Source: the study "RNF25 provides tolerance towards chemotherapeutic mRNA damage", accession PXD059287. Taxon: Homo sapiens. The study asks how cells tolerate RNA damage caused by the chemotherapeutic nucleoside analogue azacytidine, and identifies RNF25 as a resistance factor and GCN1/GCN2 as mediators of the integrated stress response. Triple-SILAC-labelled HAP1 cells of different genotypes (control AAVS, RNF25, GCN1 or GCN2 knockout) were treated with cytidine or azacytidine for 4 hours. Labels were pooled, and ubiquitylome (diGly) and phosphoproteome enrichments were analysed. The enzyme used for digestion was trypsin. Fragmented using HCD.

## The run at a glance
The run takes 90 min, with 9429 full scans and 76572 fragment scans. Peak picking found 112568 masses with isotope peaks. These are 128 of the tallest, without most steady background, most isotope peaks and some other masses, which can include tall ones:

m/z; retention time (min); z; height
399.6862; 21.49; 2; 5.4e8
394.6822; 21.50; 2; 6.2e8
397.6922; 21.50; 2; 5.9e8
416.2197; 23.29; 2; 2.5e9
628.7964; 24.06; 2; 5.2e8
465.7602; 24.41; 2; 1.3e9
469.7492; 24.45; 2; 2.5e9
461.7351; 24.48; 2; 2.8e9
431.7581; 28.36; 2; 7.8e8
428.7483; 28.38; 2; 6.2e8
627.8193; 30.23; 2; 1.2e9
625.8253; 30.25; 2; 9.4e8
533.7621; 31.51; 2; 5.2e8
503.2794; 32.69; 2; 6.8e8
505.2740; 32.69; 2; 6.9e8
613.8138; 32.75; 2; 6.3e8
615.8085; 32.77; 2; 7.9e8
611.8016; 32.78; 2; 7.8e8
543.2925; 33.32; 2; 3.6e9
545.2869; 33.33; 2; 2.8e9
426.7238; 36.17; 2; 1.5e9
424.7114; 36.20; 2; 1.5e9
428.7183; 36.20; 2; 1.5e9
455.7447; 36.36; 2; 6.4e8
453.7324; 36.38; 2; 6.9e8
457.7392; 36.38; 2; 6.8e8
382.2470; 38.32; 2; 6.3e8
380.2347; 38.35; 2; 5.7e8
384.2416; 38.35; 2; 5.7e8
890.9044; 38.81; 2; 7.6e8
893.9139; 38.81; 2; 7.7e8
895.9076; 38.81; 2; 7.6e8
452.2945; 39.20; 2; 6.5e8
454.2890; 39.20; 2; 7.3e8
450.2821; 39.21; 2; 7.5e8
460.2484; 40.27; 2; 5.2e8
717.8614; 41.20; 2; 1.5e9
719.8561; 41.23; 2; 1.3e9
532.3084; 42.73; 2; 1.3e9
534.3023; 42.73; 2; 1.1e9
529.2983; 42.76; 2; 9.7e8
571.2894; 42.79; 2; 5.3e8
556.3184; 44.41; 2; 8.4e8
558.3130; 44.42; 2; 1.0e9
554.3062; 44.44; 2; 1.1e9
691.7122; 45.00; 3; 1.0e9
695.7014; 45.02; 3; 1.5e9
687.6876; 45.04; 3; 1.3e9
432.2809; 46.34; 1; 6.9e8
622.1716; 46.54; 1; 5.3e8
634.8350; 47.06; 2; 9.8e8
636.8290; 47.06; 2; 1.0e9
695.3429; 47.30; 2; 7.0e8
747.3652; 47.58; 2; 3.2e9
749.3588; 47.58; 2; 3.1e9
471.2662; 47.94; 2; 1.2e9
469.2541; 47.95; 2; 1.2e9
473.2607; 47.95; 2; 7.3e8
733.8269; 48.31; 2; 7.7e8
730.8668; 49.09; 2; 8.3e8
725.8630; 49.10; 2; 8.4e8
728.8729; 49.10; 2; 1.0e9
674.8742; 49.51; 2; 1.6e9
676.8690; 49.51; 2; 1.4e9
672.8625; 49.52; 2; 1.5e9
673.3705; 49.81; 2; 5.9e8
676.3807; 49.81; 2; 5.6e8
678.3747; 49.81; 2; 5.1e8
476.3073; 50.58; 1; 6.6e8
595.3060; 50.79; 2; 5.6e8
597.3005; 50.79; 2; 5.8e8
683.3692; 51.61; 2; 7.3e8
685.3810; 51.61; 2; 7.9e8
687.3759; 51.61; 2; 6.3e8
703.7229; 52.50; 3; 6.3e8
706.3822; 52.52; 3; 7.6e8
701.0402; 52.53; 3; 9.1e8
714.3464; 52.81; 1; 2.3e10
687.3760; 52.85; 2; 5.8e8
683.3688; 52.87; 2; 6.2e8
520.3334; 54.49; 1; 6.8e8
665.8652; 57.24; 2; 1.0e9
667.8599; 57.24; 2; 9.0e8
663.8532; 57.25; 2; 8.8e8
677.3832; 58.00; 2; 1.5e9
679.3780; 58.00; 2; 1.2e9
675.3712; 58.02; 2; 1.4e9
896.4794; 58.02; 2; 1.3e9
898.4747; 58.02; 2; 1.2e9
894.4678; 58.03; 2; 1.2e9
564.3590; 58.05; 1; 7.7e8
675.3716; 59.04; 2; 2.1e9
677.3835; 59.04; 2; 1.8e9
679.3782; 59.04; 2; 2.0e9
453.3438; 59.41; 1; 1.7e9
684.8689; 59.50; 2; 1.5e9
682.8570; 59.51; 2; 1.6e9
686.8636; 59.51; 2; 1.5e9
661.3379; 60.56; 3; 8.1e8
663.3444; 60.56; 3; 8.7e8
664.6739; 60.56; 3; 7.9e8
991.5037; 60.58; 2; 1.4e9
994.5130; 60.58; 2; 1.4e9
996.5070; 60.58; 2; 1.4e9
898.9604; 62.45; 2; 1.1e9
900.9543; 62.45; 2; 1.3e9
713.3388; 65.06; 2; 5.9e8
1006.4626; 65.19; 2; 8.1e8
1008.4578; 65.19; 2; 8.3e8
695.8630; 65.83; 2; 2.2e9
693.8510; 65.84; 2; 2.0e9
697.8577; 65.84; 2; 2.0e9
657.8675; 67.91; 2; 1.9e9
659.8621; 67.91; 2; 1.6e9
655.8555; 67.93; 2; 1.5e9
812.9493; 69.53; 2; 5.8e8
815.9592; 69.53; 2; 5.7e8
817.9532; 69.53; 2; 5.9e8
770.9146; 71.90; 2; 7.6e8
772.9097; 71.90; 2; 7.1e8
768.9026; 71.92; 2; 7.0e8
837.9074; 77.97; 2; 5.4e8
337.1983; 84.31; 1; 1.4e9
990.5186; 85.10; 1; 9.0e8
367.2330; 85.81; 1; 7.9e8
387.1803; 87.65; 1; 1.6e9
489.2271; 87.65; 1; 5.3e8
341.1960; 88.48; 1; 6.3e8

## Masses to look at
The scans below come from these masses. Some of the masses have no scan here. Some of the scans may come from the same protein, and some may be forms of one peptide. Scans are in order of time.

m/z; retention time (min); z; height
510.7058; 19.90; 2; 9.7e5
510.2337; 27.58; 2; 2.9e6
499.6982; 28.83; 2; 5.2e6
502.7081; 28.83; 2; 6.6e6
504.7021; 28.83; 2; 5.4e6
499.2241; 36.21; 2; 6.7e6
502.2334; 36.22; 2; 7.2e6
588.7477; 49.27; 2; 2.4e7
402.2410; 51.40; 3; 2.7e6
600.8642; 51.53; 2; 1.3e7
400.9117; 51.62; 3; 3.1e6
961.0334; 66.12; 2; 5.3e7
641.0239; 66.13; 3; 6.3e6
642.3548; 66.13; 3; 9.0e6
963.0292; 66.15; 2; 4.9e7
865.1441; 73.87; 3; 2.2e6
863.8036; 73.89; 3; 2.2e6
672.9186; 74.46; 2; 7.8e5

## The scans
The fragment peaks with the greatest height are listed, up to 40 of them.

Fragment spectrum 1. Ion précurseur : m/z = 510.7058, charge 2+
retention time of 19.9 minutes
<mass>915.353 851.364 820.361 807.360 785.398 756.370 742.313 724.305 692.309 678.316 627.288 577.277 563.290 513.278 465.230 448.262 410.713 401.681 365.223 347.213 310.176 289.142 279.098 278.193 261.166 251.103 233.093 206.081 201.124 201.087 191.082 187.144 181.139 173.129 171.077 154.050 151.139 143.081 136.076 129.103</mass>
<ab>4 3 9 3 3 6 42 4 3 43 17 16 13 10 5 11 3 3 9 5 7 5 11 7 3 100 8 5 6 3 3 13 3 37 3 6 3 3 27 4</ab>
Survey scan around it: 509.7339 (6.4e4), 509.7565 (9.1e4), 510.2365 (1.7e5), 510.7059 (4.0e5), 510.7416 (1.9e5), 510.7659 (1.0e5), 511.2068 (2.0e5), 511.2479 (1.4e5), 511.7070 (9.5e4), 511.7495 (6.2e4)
Candidate: DYDDM[Oxidation]SPR[Label:13C(6)]
Certainty: near certain
Competing matches: nothing close
Source protein: Heterogeneous nuclear ribonucleoprotein K (HNRNPK, P61978)
Fragment annotation: 136.076 = immonium Y, 181.139 = y1, 251.103 = a2, 261.166 = y2-NH3, 278.193 = y2, 279.098 = b2, 347.213 = y3-H2O, 365.223 = y3, 448.262 = y4-CH4SO, 563.290 = y5-CH4SO, 627.288 = y5, 678.316 = y6-CH4SO, 724.305 = y6-H2O, 742.313 = y6

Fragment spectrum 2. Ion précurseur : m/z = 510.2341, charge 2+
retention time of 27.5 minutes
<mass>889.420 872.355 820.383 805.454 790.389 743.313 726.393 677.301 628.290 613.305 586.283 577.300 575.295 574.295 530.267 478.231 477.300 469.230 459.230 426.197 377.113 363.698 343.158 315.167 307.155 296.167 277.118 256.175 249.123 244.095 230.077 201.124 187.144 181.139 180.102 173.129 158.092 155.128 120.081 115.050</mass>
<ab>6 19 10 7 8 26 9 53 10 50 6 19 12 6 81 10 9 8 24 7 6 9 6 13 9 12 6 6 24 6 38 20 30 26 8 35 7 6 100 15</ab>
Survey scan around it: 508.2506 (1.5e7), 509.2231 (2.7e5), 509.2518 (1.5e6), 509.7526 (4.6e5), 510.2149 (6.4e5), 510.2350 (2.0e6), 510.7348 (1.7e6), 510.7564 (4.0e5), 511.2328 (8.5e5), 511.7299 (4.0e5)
Candidate: GGDLM[Oxidation]AYDR[Label:13C(6)]
Certainty: near certain
Competing matches: nothing close
Source protein: Heterogeneous nuclear ribonucleoprotein K (HNRNPK, P61978)
Fragment annotation: 115.050 = b2, 181.139 = y1, 230.077 = b3, 296.167 = y2, 315.167 = a4, 343.158 = b4, 426.197 = b5-CH4SO, 459.230 = y3, 478.231 = p-CH4SO++, 530.267 = y4, 613.305 = y5-CH4SO, 677.301 = y5, 726.393 = y6-CH4SO, 790.389 = y6

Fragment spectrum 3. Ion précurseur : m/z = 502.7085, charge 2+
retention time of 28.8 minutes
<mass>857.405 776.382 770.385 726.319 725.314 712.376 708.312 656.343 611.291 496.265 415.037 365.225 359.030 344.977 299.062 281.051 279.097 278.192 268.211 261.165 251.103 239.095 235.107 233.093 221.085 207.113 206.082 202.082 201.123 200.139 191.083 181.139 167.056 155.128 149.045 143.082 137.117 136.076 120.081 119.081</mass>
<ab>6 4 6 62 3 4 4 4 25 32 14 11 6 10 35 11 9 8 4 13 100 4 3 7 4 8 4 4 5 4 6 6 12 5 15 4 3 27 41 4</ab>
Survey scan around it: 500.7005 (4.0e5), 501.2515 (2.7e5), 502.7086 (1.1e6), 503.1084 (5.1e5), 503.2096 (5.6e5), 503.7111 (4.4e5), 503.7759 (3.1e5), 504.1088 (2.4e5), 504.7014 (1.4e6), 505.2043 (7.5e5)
Against scan 1, the neutral mass is about 15.99 Da lighter. Shared peaks include scan 1's b2, y1, y2 and y3. Moved by the same mass: that scan's y5 to 611.291, y6 to 726.319.
Candidate: DYDDMSPR[Label:13C(6)]
Certainty: near certain
Competing matches: nothing close
Source protein: Heterogeneous nuclear ribonucleoprotein K (HNRNPK, P61978)
Fragment annotation: 136.076 = immonium Y, 181.139 = y1, 251.103 = a2, 261.165 = y2-NH3, 278.192 = y2, 279.097 = b2, 365.225 = y3, 496.265 = y4, 611.291 = y5, 708.312 = y6-H2O, 726.319 = y6

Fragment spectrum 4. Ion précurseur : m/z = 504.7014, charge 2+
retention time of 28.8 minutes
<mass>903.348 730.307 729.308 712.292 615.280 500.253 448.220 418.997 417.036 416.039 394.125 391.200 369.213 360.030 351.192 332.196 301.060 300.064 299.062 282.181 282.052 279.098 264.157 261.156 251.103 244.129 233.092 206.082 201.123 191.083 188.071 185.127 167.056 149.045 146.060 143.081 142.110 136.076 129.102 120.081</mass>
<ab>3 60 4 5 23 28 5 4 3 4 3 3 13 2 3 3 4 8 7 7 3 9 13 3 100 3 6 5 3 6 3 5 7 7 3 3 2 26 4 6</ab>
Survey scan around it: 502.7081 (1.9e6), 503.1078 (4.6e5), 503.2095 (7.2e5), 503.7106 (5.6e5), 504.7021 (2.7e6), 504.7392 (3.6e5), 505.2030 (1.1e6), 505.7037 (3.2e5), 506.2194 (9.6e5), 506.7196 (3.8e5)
Against scan 3, this peptide measures about 3.99 Da heavier. Shared peaks include that scan's b2. Shifted by that mass: that scan's y1 to 185.127, y2 to 282.181, y3 to 369.213, y4 to 500.253, y5 to 615.280.
Candidate: DYDDMSPR[Label:13C(6)15N(4)]
Certainty: near certain
Competing matches: nothing close
Source protein: Heterogeneous nuclear ribonucleoprotein K (HNRNPK, P61978)
Fragment annotation: 136.076 = immonium Y, 185.127 = y1, 251.103 = a2, 279.098 = b2, 282.181 = y2, 369.213 = y3, 394.125 = b3, 500.253 = y4, 615.280 = y5, 712.292 = y6-H2O, 730.307 = y6

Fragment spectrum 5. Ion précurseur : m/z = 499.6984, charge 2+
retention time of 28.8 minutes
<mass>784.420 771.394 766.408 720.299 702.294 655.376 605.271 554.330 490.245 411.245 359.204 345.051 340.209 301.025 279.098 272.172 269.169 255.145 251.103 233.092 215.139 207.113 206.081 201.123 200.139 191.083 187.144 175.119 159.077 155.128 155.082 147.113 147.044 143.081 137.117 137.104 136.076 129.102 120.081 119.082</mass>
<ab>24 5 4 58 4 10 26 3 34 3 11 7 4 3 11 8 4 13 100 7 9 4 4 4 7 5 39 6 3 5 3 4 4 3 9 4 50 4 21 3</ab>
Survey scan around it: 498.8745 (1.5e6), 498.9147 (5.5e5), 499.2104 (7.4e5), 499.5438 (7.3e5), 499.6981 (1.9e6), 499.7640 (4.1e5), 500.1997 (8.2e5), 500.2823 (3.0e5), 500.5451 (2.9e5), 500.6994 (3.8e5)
Compared with scan 3, this peptide measures about 6.02 Da lighter. Recurring here: scan 3's b2. Moved by the same mass: scan 3's y1 to 175.119, y2 to 272.172, y3 to 359.204, y4 to 490.245, y5 to 605.271.
Candidate: DYDDMSPR
Certainty: near certain
Competing matches: nothing close
Source protein: Heterogeneous nuclear ribonucleoprotein K (HNRNPK, P61978)
Fragment annotation: 136.076 = immonium Y, 175.119 = y1, 251.103 = a2, 255.145 = y2-NH3, 272.172 = y2, 279.098 = b2, 359.204 = y3, 490.245 = y4, 605.271 = y5, 702.294 = y6-H2O, 720.299 = y6

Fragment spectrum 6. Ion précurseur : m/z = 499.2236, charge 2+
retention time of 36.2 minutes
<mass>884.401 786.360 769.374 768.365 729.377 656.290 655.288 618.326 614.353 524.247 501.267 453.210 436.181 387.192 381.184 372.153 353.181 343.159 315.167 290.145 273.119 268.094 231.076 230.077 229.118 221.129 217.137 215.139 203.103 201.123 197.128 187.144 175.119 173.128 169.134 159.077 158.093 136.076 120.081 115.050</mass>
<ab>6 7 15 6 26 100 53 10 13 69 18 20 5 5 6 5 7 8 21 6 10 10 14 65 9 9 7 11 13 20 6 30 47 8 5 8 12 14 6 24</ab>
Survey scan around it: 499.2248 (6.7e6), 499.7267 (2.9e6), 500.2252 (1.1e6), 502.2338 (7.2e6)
Relative to scan 2, this peptide measures about 22.02 Da lighter. The peaks in common include that scan's b2, b3 and b4. Shifted by that mass: that scan's y5 to 655.288, y6 to 768.365.
Candidate: GGDLMAYDR
Certainty: near certain
Competing matches: nothing close
Source protein: Heterogeneous nuclear ribonucleoprotein K (HNRNPK, P61978)
Fragment annotation: 115.050 = b2, 136.076 = immonium Y, 158.093 = y1-NH3, 175.119 = y1, 201.123 = internal DL-CO, 229.118 = internal DL, 230.077 = b3, 273.119 = y2-NH3, 290.145 = y2, 315.167 = a4, 343.159 = b4, 436.181 = y3-NH3, 453.210 = y3, 524.247 = y4, 655.288 = y5, 768.365 = y6

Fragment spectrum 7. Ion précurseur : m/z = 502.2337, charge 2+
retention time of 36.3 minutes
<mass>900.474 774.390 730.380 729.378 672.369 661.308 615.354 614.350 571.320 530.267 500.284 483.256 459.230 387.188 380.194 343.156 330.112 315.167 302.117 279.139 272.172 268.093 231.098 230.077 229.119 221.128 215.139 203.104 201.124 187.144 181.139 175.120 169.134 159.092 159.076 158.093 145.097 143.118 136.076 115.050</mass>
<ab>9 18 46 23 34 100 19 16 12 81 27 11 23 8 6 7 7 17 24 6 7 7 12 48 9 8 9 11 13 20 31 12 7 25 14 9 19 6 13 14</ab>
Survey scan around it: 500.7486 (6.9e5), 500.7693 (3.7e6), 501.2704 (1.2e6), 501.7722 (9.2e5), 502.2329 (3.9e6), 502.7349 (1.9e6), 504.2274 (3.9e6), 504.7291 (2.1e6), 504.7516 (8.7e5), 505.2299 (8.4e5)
Relative to scan 6, the neutral mass is about 6.02 Da heavier. Recurring here: that scan's b2 and b3. Shifted by that mass: that scan's y1 to 181.139, y3 to 459.230, y4 to 530.267, y5 to 661.308, y6 to 774.390.
Candidate: GGDLMAYDR[Label:13C(6)]
Certainty: near certain
Competing matches: nothing close
Source protein: Heterogeneous nuclear ribonucleoprotein K (HNRNPK, P61978)
Fragment annotation: 115.050 = b2, 136.076 = immonium Y, 181.139 = y1, 201.124 = internal DL-CO, 229.119 = internal DL, 230.077 = b3, 279.139 = y2-NH3, 459.230 = y3, 530.267 = y4, 661.308 = y5, 774.390 = y6

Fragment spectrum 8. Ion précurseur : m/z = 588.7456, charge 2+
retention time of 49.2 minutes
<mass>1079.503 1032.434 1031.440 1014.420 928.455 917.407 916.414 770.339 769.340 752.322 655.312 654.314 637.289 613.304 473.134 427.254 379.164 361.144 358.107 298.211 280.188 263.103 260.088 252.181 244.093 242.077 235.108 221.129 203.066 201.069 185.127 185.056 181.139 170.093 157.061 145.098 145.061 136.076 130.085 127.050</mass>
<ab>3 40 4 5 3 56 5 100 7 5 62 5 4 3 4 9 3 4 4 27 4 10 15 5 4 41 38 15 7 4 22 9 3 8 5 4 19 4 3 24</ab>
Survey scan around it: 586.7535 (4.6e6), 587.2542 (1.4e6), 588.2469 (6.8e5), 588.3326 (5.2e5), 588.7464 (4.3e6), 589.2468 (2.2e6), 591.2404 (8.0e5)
Candidate: GSDFDC[+125.0477]ELR[+10.0083]
Certainty: very likely
Competing matches: nothing close
Source protein: Heterogeneous nuclear ribonucleoprotein K (HNRNPK, P61978)
Fragment annotation: 127.050 = b2-H2O, 145.061 = b2, 185.056 = internal SD-H2O, 185.127 = y1, 203.066 = internal SD, 235.108 = internal DF-CO, 242.077 = b3-H2O, 260.088 = b3, 263.103 = internal DF, 298.211 = y2, 358.107 = internal C[+125.0477]E, 427.254 = y3, 473.134 = internal DC[+125.0477]E, 655.312 = y4, 752.322 = y5-H2O, 770.339 = y5, 917.407 = y6, 1014.420 = y7-H2O, 1032.434 = y7

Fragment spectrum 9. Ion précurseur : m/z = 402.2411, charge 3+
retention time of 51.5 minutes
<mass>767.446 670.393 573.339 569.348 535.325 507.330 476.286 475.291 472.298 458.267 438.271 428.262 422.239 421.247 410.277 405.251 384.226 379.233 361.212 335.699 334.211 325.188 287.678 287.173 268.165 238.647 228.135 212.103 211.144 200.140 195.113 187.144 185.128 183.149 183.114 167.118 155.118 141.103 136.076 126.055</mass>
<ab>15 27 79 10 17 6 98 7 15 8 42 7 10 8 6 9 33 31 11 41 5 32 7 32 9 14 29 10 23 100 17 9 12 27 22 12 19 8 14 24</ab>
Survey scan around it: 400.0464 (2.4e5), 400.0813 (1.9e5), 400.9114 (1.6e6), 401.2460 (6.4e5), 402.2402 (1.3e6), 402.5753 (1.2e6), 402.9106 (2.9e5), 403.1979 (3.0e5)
Candidate: NLPLPPPPPPR[Label:13C(6)15N(4)]
Certainty: near certain
Competing matches: nothing close
Source protein: Heterogeneous nuclear ribonucleoprotein K (HNRNPK, P61978)
Fragment annotation: 167.118 = y1-H2O, 183.149 = internal LP-CO, 185.128 = y1, 195.113 = internal PP, 200.140 = a2, 211.144 = internal LP, 228.135 = b2, 238.647 = y4++, 287.173 = y5++, 325.188 = b3, 335.699 = y6++, 379.233 = y3, 384.226 = y7++, 405.251 = internal PLPP, 410.277 = a4, 421.247 = b4-NH3, 438.271 = b4, 476.286 = y4, 507.330 = a5, 535.325 = b5, 573.339 = y5, 670.393 = y6, 767.446 = y7

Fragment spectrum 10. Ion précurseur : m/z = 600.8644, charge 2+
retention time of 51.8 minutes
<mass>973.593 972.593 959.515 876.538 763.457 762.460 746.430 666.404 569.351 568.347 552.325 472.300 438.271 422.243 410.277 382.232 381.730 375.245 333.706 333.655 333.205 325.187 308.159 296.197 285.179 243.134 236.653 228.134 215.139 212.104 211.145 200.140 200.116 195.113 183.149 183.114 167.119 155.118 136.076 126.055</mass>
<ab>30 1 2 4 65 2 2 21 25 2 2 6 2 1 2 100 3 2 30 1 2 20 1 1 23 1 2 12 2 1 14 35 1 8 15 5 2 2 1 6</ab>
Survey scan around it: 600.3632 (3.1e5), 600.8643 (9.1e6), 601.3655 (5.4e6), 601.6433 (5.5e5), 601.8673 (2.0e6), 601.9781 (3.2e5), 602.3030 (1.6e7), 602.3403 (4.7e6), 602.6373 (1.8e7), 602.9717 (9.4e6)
Relative to scan 9, this peptide measures about 3.99 Da lighter. Recurring here: that scan's b2, b3 and b4. Shifted by that mass, divided by the ion's charge: that scan's y3 to 375.245, y4 to 472.300, y5 to 569.351, y5++ to 285.179, y6 to 666.404.
Candidate: NLPLPPPPPPR[Label:13C(6)]
Certainty: near certain
Competing matches: nothing close
Source protein: Heterogeneous nuclear ribonucleoprotein K (HNRNPK, P61978)
Fragment annotation: 167.119 = internal PP-CO, 183.149 = internal LP-CO, 195.113 = internal PP, 200.140 = a2, 211.145 = internal LP, 228.134 = b2, 285.179 = y5++, 308.159 = b3-NH3, 325.187 = b3, 333.706 = y6++, 375.245 = y3, 382.232 = y7++, 410.277 = a4, 438.271 = b4, 472.300 = y4, 552.325 = y5-NH3, 569.351 = y5, 666.404 = y6, 746.430 = y7-NH3, 763.457 = y7, 876.538 = y8, 973.593 = y9

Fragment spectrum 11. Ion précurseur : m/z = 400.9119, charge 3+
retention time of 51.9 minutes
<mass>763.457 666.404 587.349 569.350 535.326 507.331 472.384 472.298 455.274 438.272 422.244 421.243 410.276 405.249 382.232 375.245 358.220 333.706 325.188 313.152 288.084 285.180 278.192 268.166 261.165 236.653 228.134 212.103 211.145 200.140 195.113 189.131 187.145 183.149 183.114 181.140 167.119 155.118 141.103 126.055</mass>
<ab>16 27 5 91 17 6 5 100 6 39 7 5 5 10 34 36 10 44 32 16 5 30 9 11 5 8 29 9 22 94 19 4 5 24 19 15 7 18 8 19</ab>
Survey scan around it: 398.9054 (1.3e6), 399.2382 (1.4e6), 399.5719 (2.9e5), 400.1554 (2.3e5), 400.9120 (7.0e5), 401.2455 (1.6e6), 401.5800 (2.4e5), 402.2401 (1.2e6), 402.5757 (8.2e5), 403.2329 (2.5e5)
The same neutral mass as scan 10, in a different charge state and at about the same time. Recurring here: that scan's y3, y4, y5, y5++, y6, y6++, y7 and y7++.
Candidate: NLPLPPPPPPR[Label:13C(6)]
Certainty: near certain
Competing matches: nothing close
Source protein: Heterogeneous nuclear ribonucleoprotein K (HNRNPK, P61978)
Fragment annotation: 167.119 = internal PP-CO, 181.140 = y1, 183.149 = internal LP-CO, 195.113 = internal PP, 200.140 = a2, 211.145 = internal LP, 228.134 = b2, 236.653 = y4++, 261.165 = y2-NH3, 278.192 = y2, 285.180 = y5++, 325.188 = b3, 333.706 = y6++, 358.220 = y3-NH3, 375.245 = y3, 382.232 = y7++, 405.249 = internal PLPP, 410.276 = a4, 421.243 = b4-NH3, 438.272 = b4, 455.274 = y4-NH3, 472.298 = y4, 507.331 = a5, 535.326 = b5, 569.350 = y5, 666.404 = y6, 763.457 = y7

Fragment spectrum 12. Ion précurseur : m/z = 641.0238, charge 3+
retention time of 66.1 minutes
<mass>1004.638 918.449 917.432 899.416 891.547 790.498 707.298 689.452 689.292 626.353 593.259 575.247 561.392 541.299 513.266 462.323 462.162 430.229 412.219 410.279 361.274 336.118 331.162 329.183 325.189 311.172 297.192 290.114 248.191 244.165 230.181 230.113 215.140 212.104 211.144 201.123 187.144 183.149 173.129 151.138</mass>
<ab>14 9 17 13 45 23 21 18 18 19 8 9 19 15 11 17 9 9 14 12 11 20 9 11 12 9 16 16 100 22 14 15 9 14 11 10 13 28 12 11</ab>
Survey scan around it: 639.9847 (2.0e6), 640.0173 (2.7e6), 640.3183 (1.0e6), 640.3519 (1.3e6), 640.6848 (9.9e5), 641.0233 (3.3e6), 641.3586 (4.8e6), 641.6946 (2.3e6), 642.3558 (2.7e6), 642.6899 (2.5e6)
Candidate: GSYGDLGGPIITTQVTIPK[Label:2H(4)]
Certainty: near certain
Competing matches: nothing close
Source protein: Heterogeneous nuclear ribonucleoprotein K (HNRNPK, P61978)
Fragment annotation: 151.138 = y1, 173.129 = internal VT-CO, 183.149 = internal PI-CO, 187.144 = internal IT-CO, 201.123 = internal VT, 211.144 = internal PI, 212.104 = internal GGP, 215.140 = internal IT, 230.113 = internal TQ, 230.181 = y2-H2O, 248.191 = y2, 290.114 = b3-H2O, 311.172 = internal TQV-H2O, 325.189 = internal LGGP, 329.183 = internal TQV, 331.162 = internal TTQ, 336.118 = internal YGD, 361.274 = y3, 430.229 = internal TTQV, 462.162 = b5-H2O, 462.323 = y4, 561.392 = y5, 575.247 = b6-H2O, 593.259 = b6, 689.292 = b8-H2O, 689.452 = y6, 707.298 = b8, 790.498 = y7, 891.547 = y8, 917.432 = b10, 1004.638 = y9

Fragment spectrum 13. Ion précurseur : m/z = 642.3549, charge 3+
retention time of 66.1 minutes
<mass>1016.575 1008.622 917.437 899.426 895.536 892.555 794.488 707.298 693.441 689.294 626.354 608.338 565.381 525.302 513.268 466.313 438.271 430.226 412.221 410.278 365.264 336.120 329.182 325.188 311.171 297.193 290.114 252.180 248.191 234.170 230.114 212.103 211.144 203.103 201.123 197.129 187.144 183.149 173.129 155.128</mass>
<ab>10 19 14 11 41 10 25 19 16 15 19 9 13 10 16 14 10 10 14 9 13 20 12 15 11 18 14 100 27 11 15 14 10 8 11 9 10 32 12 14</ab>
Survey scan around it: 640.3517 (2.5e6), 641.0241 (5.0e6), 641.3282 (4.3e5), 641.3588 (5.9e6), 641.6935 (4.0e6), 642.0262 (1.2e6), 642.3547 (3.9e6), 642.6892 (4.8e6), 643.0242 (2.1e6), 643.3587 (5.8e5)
Relative to scan 12, the neutral mass is about 3.99 Da heavier. Shared peaks include scan 12's b8 and b10. Shifted by that mass: scan 12's y1 to 155.128, y2 to 252.180, y3 to 365.264, y4 to 466.313, y5 to 565.381.
Candidate: GSYGDLGGPIITTQVTIPK[Label:13C(6)15N(2)]
Certainty: near certain
Competing matches: nothing close
Source protein: Heterogeneous nuclear ribonucleoprotein K (HNRNPK, P61978)
Fragment annotation: 155.128 = y1, 173.129 = internal VT-CO, 183.149 = internal PI-CO, 201.123 = internal VT, 203.103 = internal TT, 211.144 = internal PI, 212.103 = internal GGP, 230.114 = internal TQ, 234.170 = y2-H2O, 252.180 = y2, 290.114 = b3-H2O, 311.171 = internal TQV-H2O, 325.188 = internal LGGP, 329.182 = internal TQV, 336.120 = internal YGD, 365.264 = y3, 466.313 = y4, 565.381 = y5, 689.294 = b8-H2O, 693.441 = y6, 707.298 = b8, 794.488 = y7, 895.536 = y8, 899.426 = b10-H2O, 917.437 = b10, 1008.622 = y9

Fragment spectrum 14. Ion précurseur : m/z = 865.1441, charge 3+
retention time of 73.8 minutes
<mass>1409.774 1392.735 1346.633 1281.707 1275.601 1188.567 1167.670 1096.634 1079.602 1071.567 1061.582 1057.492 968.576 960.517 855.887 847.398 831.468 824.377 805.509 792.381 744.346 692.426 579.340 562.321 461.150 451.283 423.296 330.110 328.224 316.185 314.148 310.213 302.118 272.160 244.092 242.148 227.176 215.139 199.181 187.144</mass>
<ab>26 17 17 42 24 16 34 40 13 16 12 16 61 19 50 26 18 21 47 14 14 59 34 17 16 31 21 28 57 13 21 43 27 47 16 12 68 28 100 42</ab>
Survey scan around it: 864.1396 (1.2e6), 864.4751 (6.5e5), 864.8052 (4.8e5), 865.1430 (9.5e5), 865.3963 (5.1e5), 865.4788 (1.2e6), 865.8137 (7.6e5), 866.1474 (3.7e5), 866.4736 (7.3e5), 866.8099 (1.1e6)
Candidate: IITITGTQDQIQNAQYLLQNSVK[Label:2H(4)]
Certainty: near certain
Competing matches: nothing close
Source protein: Heterogeneous nuclear ribonucleoprotein K (HNRNPK, P61978)
Fragment annotation: 187.144 = internal IT-CO, 199.181 = a2, 215.139 = internal IT, 227.176 = b2, 242.148 = internal QI, 244.092 = internal QD, 272.160 = internal ITG, 310.213 = b3-H2O, 314.148 = internal QNA, 316.185 = internal TIT, 328.224 = b3, 423.296 = b4-H2O, 451.283 = y4, 579.340 = y5, 692.426 = y6, 805.509 = y7, 968.576 = y8, 1071.567 = b10, 1079.602 = y9-NH3, 1096.634 = y9, 1167.670 = y10, 1281.707 = y11, 1392.735 = y12-NH3, 1409.774 = y12

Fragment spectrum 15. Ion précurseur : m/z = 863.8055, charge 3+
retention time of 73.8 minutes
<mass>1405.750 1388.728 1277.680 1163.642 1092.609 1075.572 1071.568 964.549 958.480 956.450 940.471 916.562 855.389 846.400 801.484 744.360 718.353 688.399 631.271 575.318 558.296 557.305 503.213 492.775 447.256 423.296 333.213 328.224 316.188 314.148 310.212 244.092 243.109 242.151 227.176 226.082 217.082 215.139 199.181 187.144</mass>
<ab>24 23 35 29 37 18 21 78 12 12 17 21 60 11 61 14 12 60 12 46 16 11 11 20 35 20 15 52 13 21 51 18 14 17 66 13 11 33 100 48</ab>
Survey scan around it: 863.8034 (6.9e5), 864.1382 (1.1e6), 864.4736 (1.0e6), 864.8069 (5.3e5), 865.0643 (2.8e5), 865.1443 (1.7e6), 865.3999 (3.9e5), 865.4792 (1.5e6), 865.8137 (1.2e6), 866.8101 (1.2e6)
Against scan 14, this peptide measures about 4.02 Da lighter. Shared peaks include that scan's b2, b3 and b10. Moved by the same mass: that scan's y4 to 447.256, y5 to 575.318, y6 to 688.399, y7 to 801.484, y8 to 964.549.
Candidate: IITITGTQDQIQNAQYLLQNSVK
Certainty: near certain
Competing matches: nothing close
Source protein: Heterogeneous nuclear ribonucleoprotein K (HNRNPK, P61978)
Fragment annotation: 187.144 = internal IT-CO, 199.181 = a2, 215.139 = internal IT, 227.176 = b2, 242.151 = internal QI, 243.109 = internal QN, 244.092 = internal QD, 310.212 = b3-H2O, 314.148 = internal QNA, 316.188 = y3-NH3, 328.224 = b3, 333.213 = y3, 423.296 = b4-H2O, 447.256 = y4, 557.305 = y5-H2O, 575.318 = y5, 688.399 = y6, 801.484 = y7, 964.549 = y8, 1071.568 = b10, 1075.572 = y9-NH3, 1092.609 = y9, 1163.642 = y10, 1277.680 = y11, 1388.728 = y12-NH3, 1405.750 = y12

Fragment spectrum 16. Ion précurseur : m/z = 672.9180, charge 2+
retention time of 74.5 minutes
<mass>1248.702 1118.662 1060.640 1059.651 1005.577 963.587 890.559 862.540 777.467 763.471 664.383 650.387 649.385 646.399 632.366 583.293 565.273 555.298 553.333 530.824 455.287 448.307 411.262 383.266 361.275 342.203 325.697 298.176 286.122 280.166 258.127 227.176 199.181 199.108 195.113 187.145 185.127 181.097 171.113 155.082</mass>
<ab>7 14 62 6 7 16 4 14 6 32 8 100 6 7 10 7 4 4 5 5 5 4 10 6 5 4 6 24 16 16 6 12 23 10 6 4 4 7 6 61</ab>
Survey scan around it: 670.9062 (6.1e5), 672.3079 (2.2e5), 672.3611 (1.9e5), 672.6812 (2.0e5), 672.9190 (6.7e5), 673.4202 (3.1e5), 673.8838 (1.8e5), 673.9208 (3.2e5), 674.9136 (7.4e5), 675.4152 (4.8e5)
Candidate: IILDLISESPIK[Label:2H(4)]
Certainty: near certain
Competing matches: nothing close
Source protein: Heterogeneous nuclear ribonucleoprotein K (HNRNPK, P61978)
Fragment annotation: 199.181 = a2, 227.176 = b2, 361.275 = y3, 448.307 = y4, 455.287 = b4, 664.383 = y6, 777.467 = y7, 890.559 = y8, 1005.577 = y9, 1118.662 = y10

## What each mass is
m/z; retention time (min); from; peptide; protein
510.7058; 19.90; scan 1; DYDDM[Oxidation]SPR[Label:13C(6)]; HNRNPK
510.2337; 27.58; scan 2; GGDLM[Oxidation]AYDR[Label:13C(6)]; HNRNPK
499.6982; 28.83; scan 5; DYDDMSPR; HNRNPK
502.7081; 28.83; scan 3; DYDDMSPR[Label:13C(6)]; HNRNPK
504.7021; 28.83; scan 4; DYDDMSPR[Label:13C(6)15N(4)]; HNRNPK
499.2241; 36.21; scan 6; GGDLMAYDR; HNRNPK
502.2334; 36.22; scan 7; GGDLMAYDR[Label:13C(6)]; HNRNPK
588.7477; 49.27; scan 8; GSDFDC[+125.0477]ELR[+10.0083]; HNRNPK
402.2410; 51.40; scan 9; NLPLPPPPPPR[Label:13C(6)15N(4)]; HNRNPK
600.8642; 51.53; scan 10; NLPLPPPPPPR[Label:13C(6)]; HNRNPK
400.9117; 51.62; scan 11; NLPLPPPPPPR[Label:13C(6)]; HNRNPK
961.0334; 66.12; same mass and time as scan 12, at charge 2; GSYGDLGGPIITTQVTIPK[Label:2H(4)]; HNRNPK
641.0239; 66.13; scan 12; GSYGDLGGPIITTQVTIPK[Label:2H(4)]; HNRNPK
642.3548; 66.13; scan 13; GSYGDLGGPIITTQVTIPK[Label:13C(6)15N(2)]; HNRNPK
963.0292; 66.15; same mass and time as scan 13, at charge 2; GSYGDLGGPIITTQVTIPK[Label:13C(6)15N(2)]; HNRNPK
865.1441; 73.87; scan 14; IITITGTQDQIQNAQYLLQNSVK[Label:2H(4)]; HNRNPK
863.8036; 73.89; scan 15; IITITGTQDQIQNAQYLLQNSVK; HNRNPK
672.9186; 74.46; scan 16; IILDLISESPIK[Label:2H(4)]; HNRNPK

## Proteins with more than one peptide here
- Scans 1, 2, 3, 4, 5, 6, 7, 8, 9, 10, 11, 12, 13, 14, 15 and 16: 7 peptides of Heterogeneous nuclear ribonucleoprotein K (HNRNPK, P61978). These scans cover residues 140-148, 208-219, 279-286, 306-325, 378-396 and 434-456 of its 463 residues.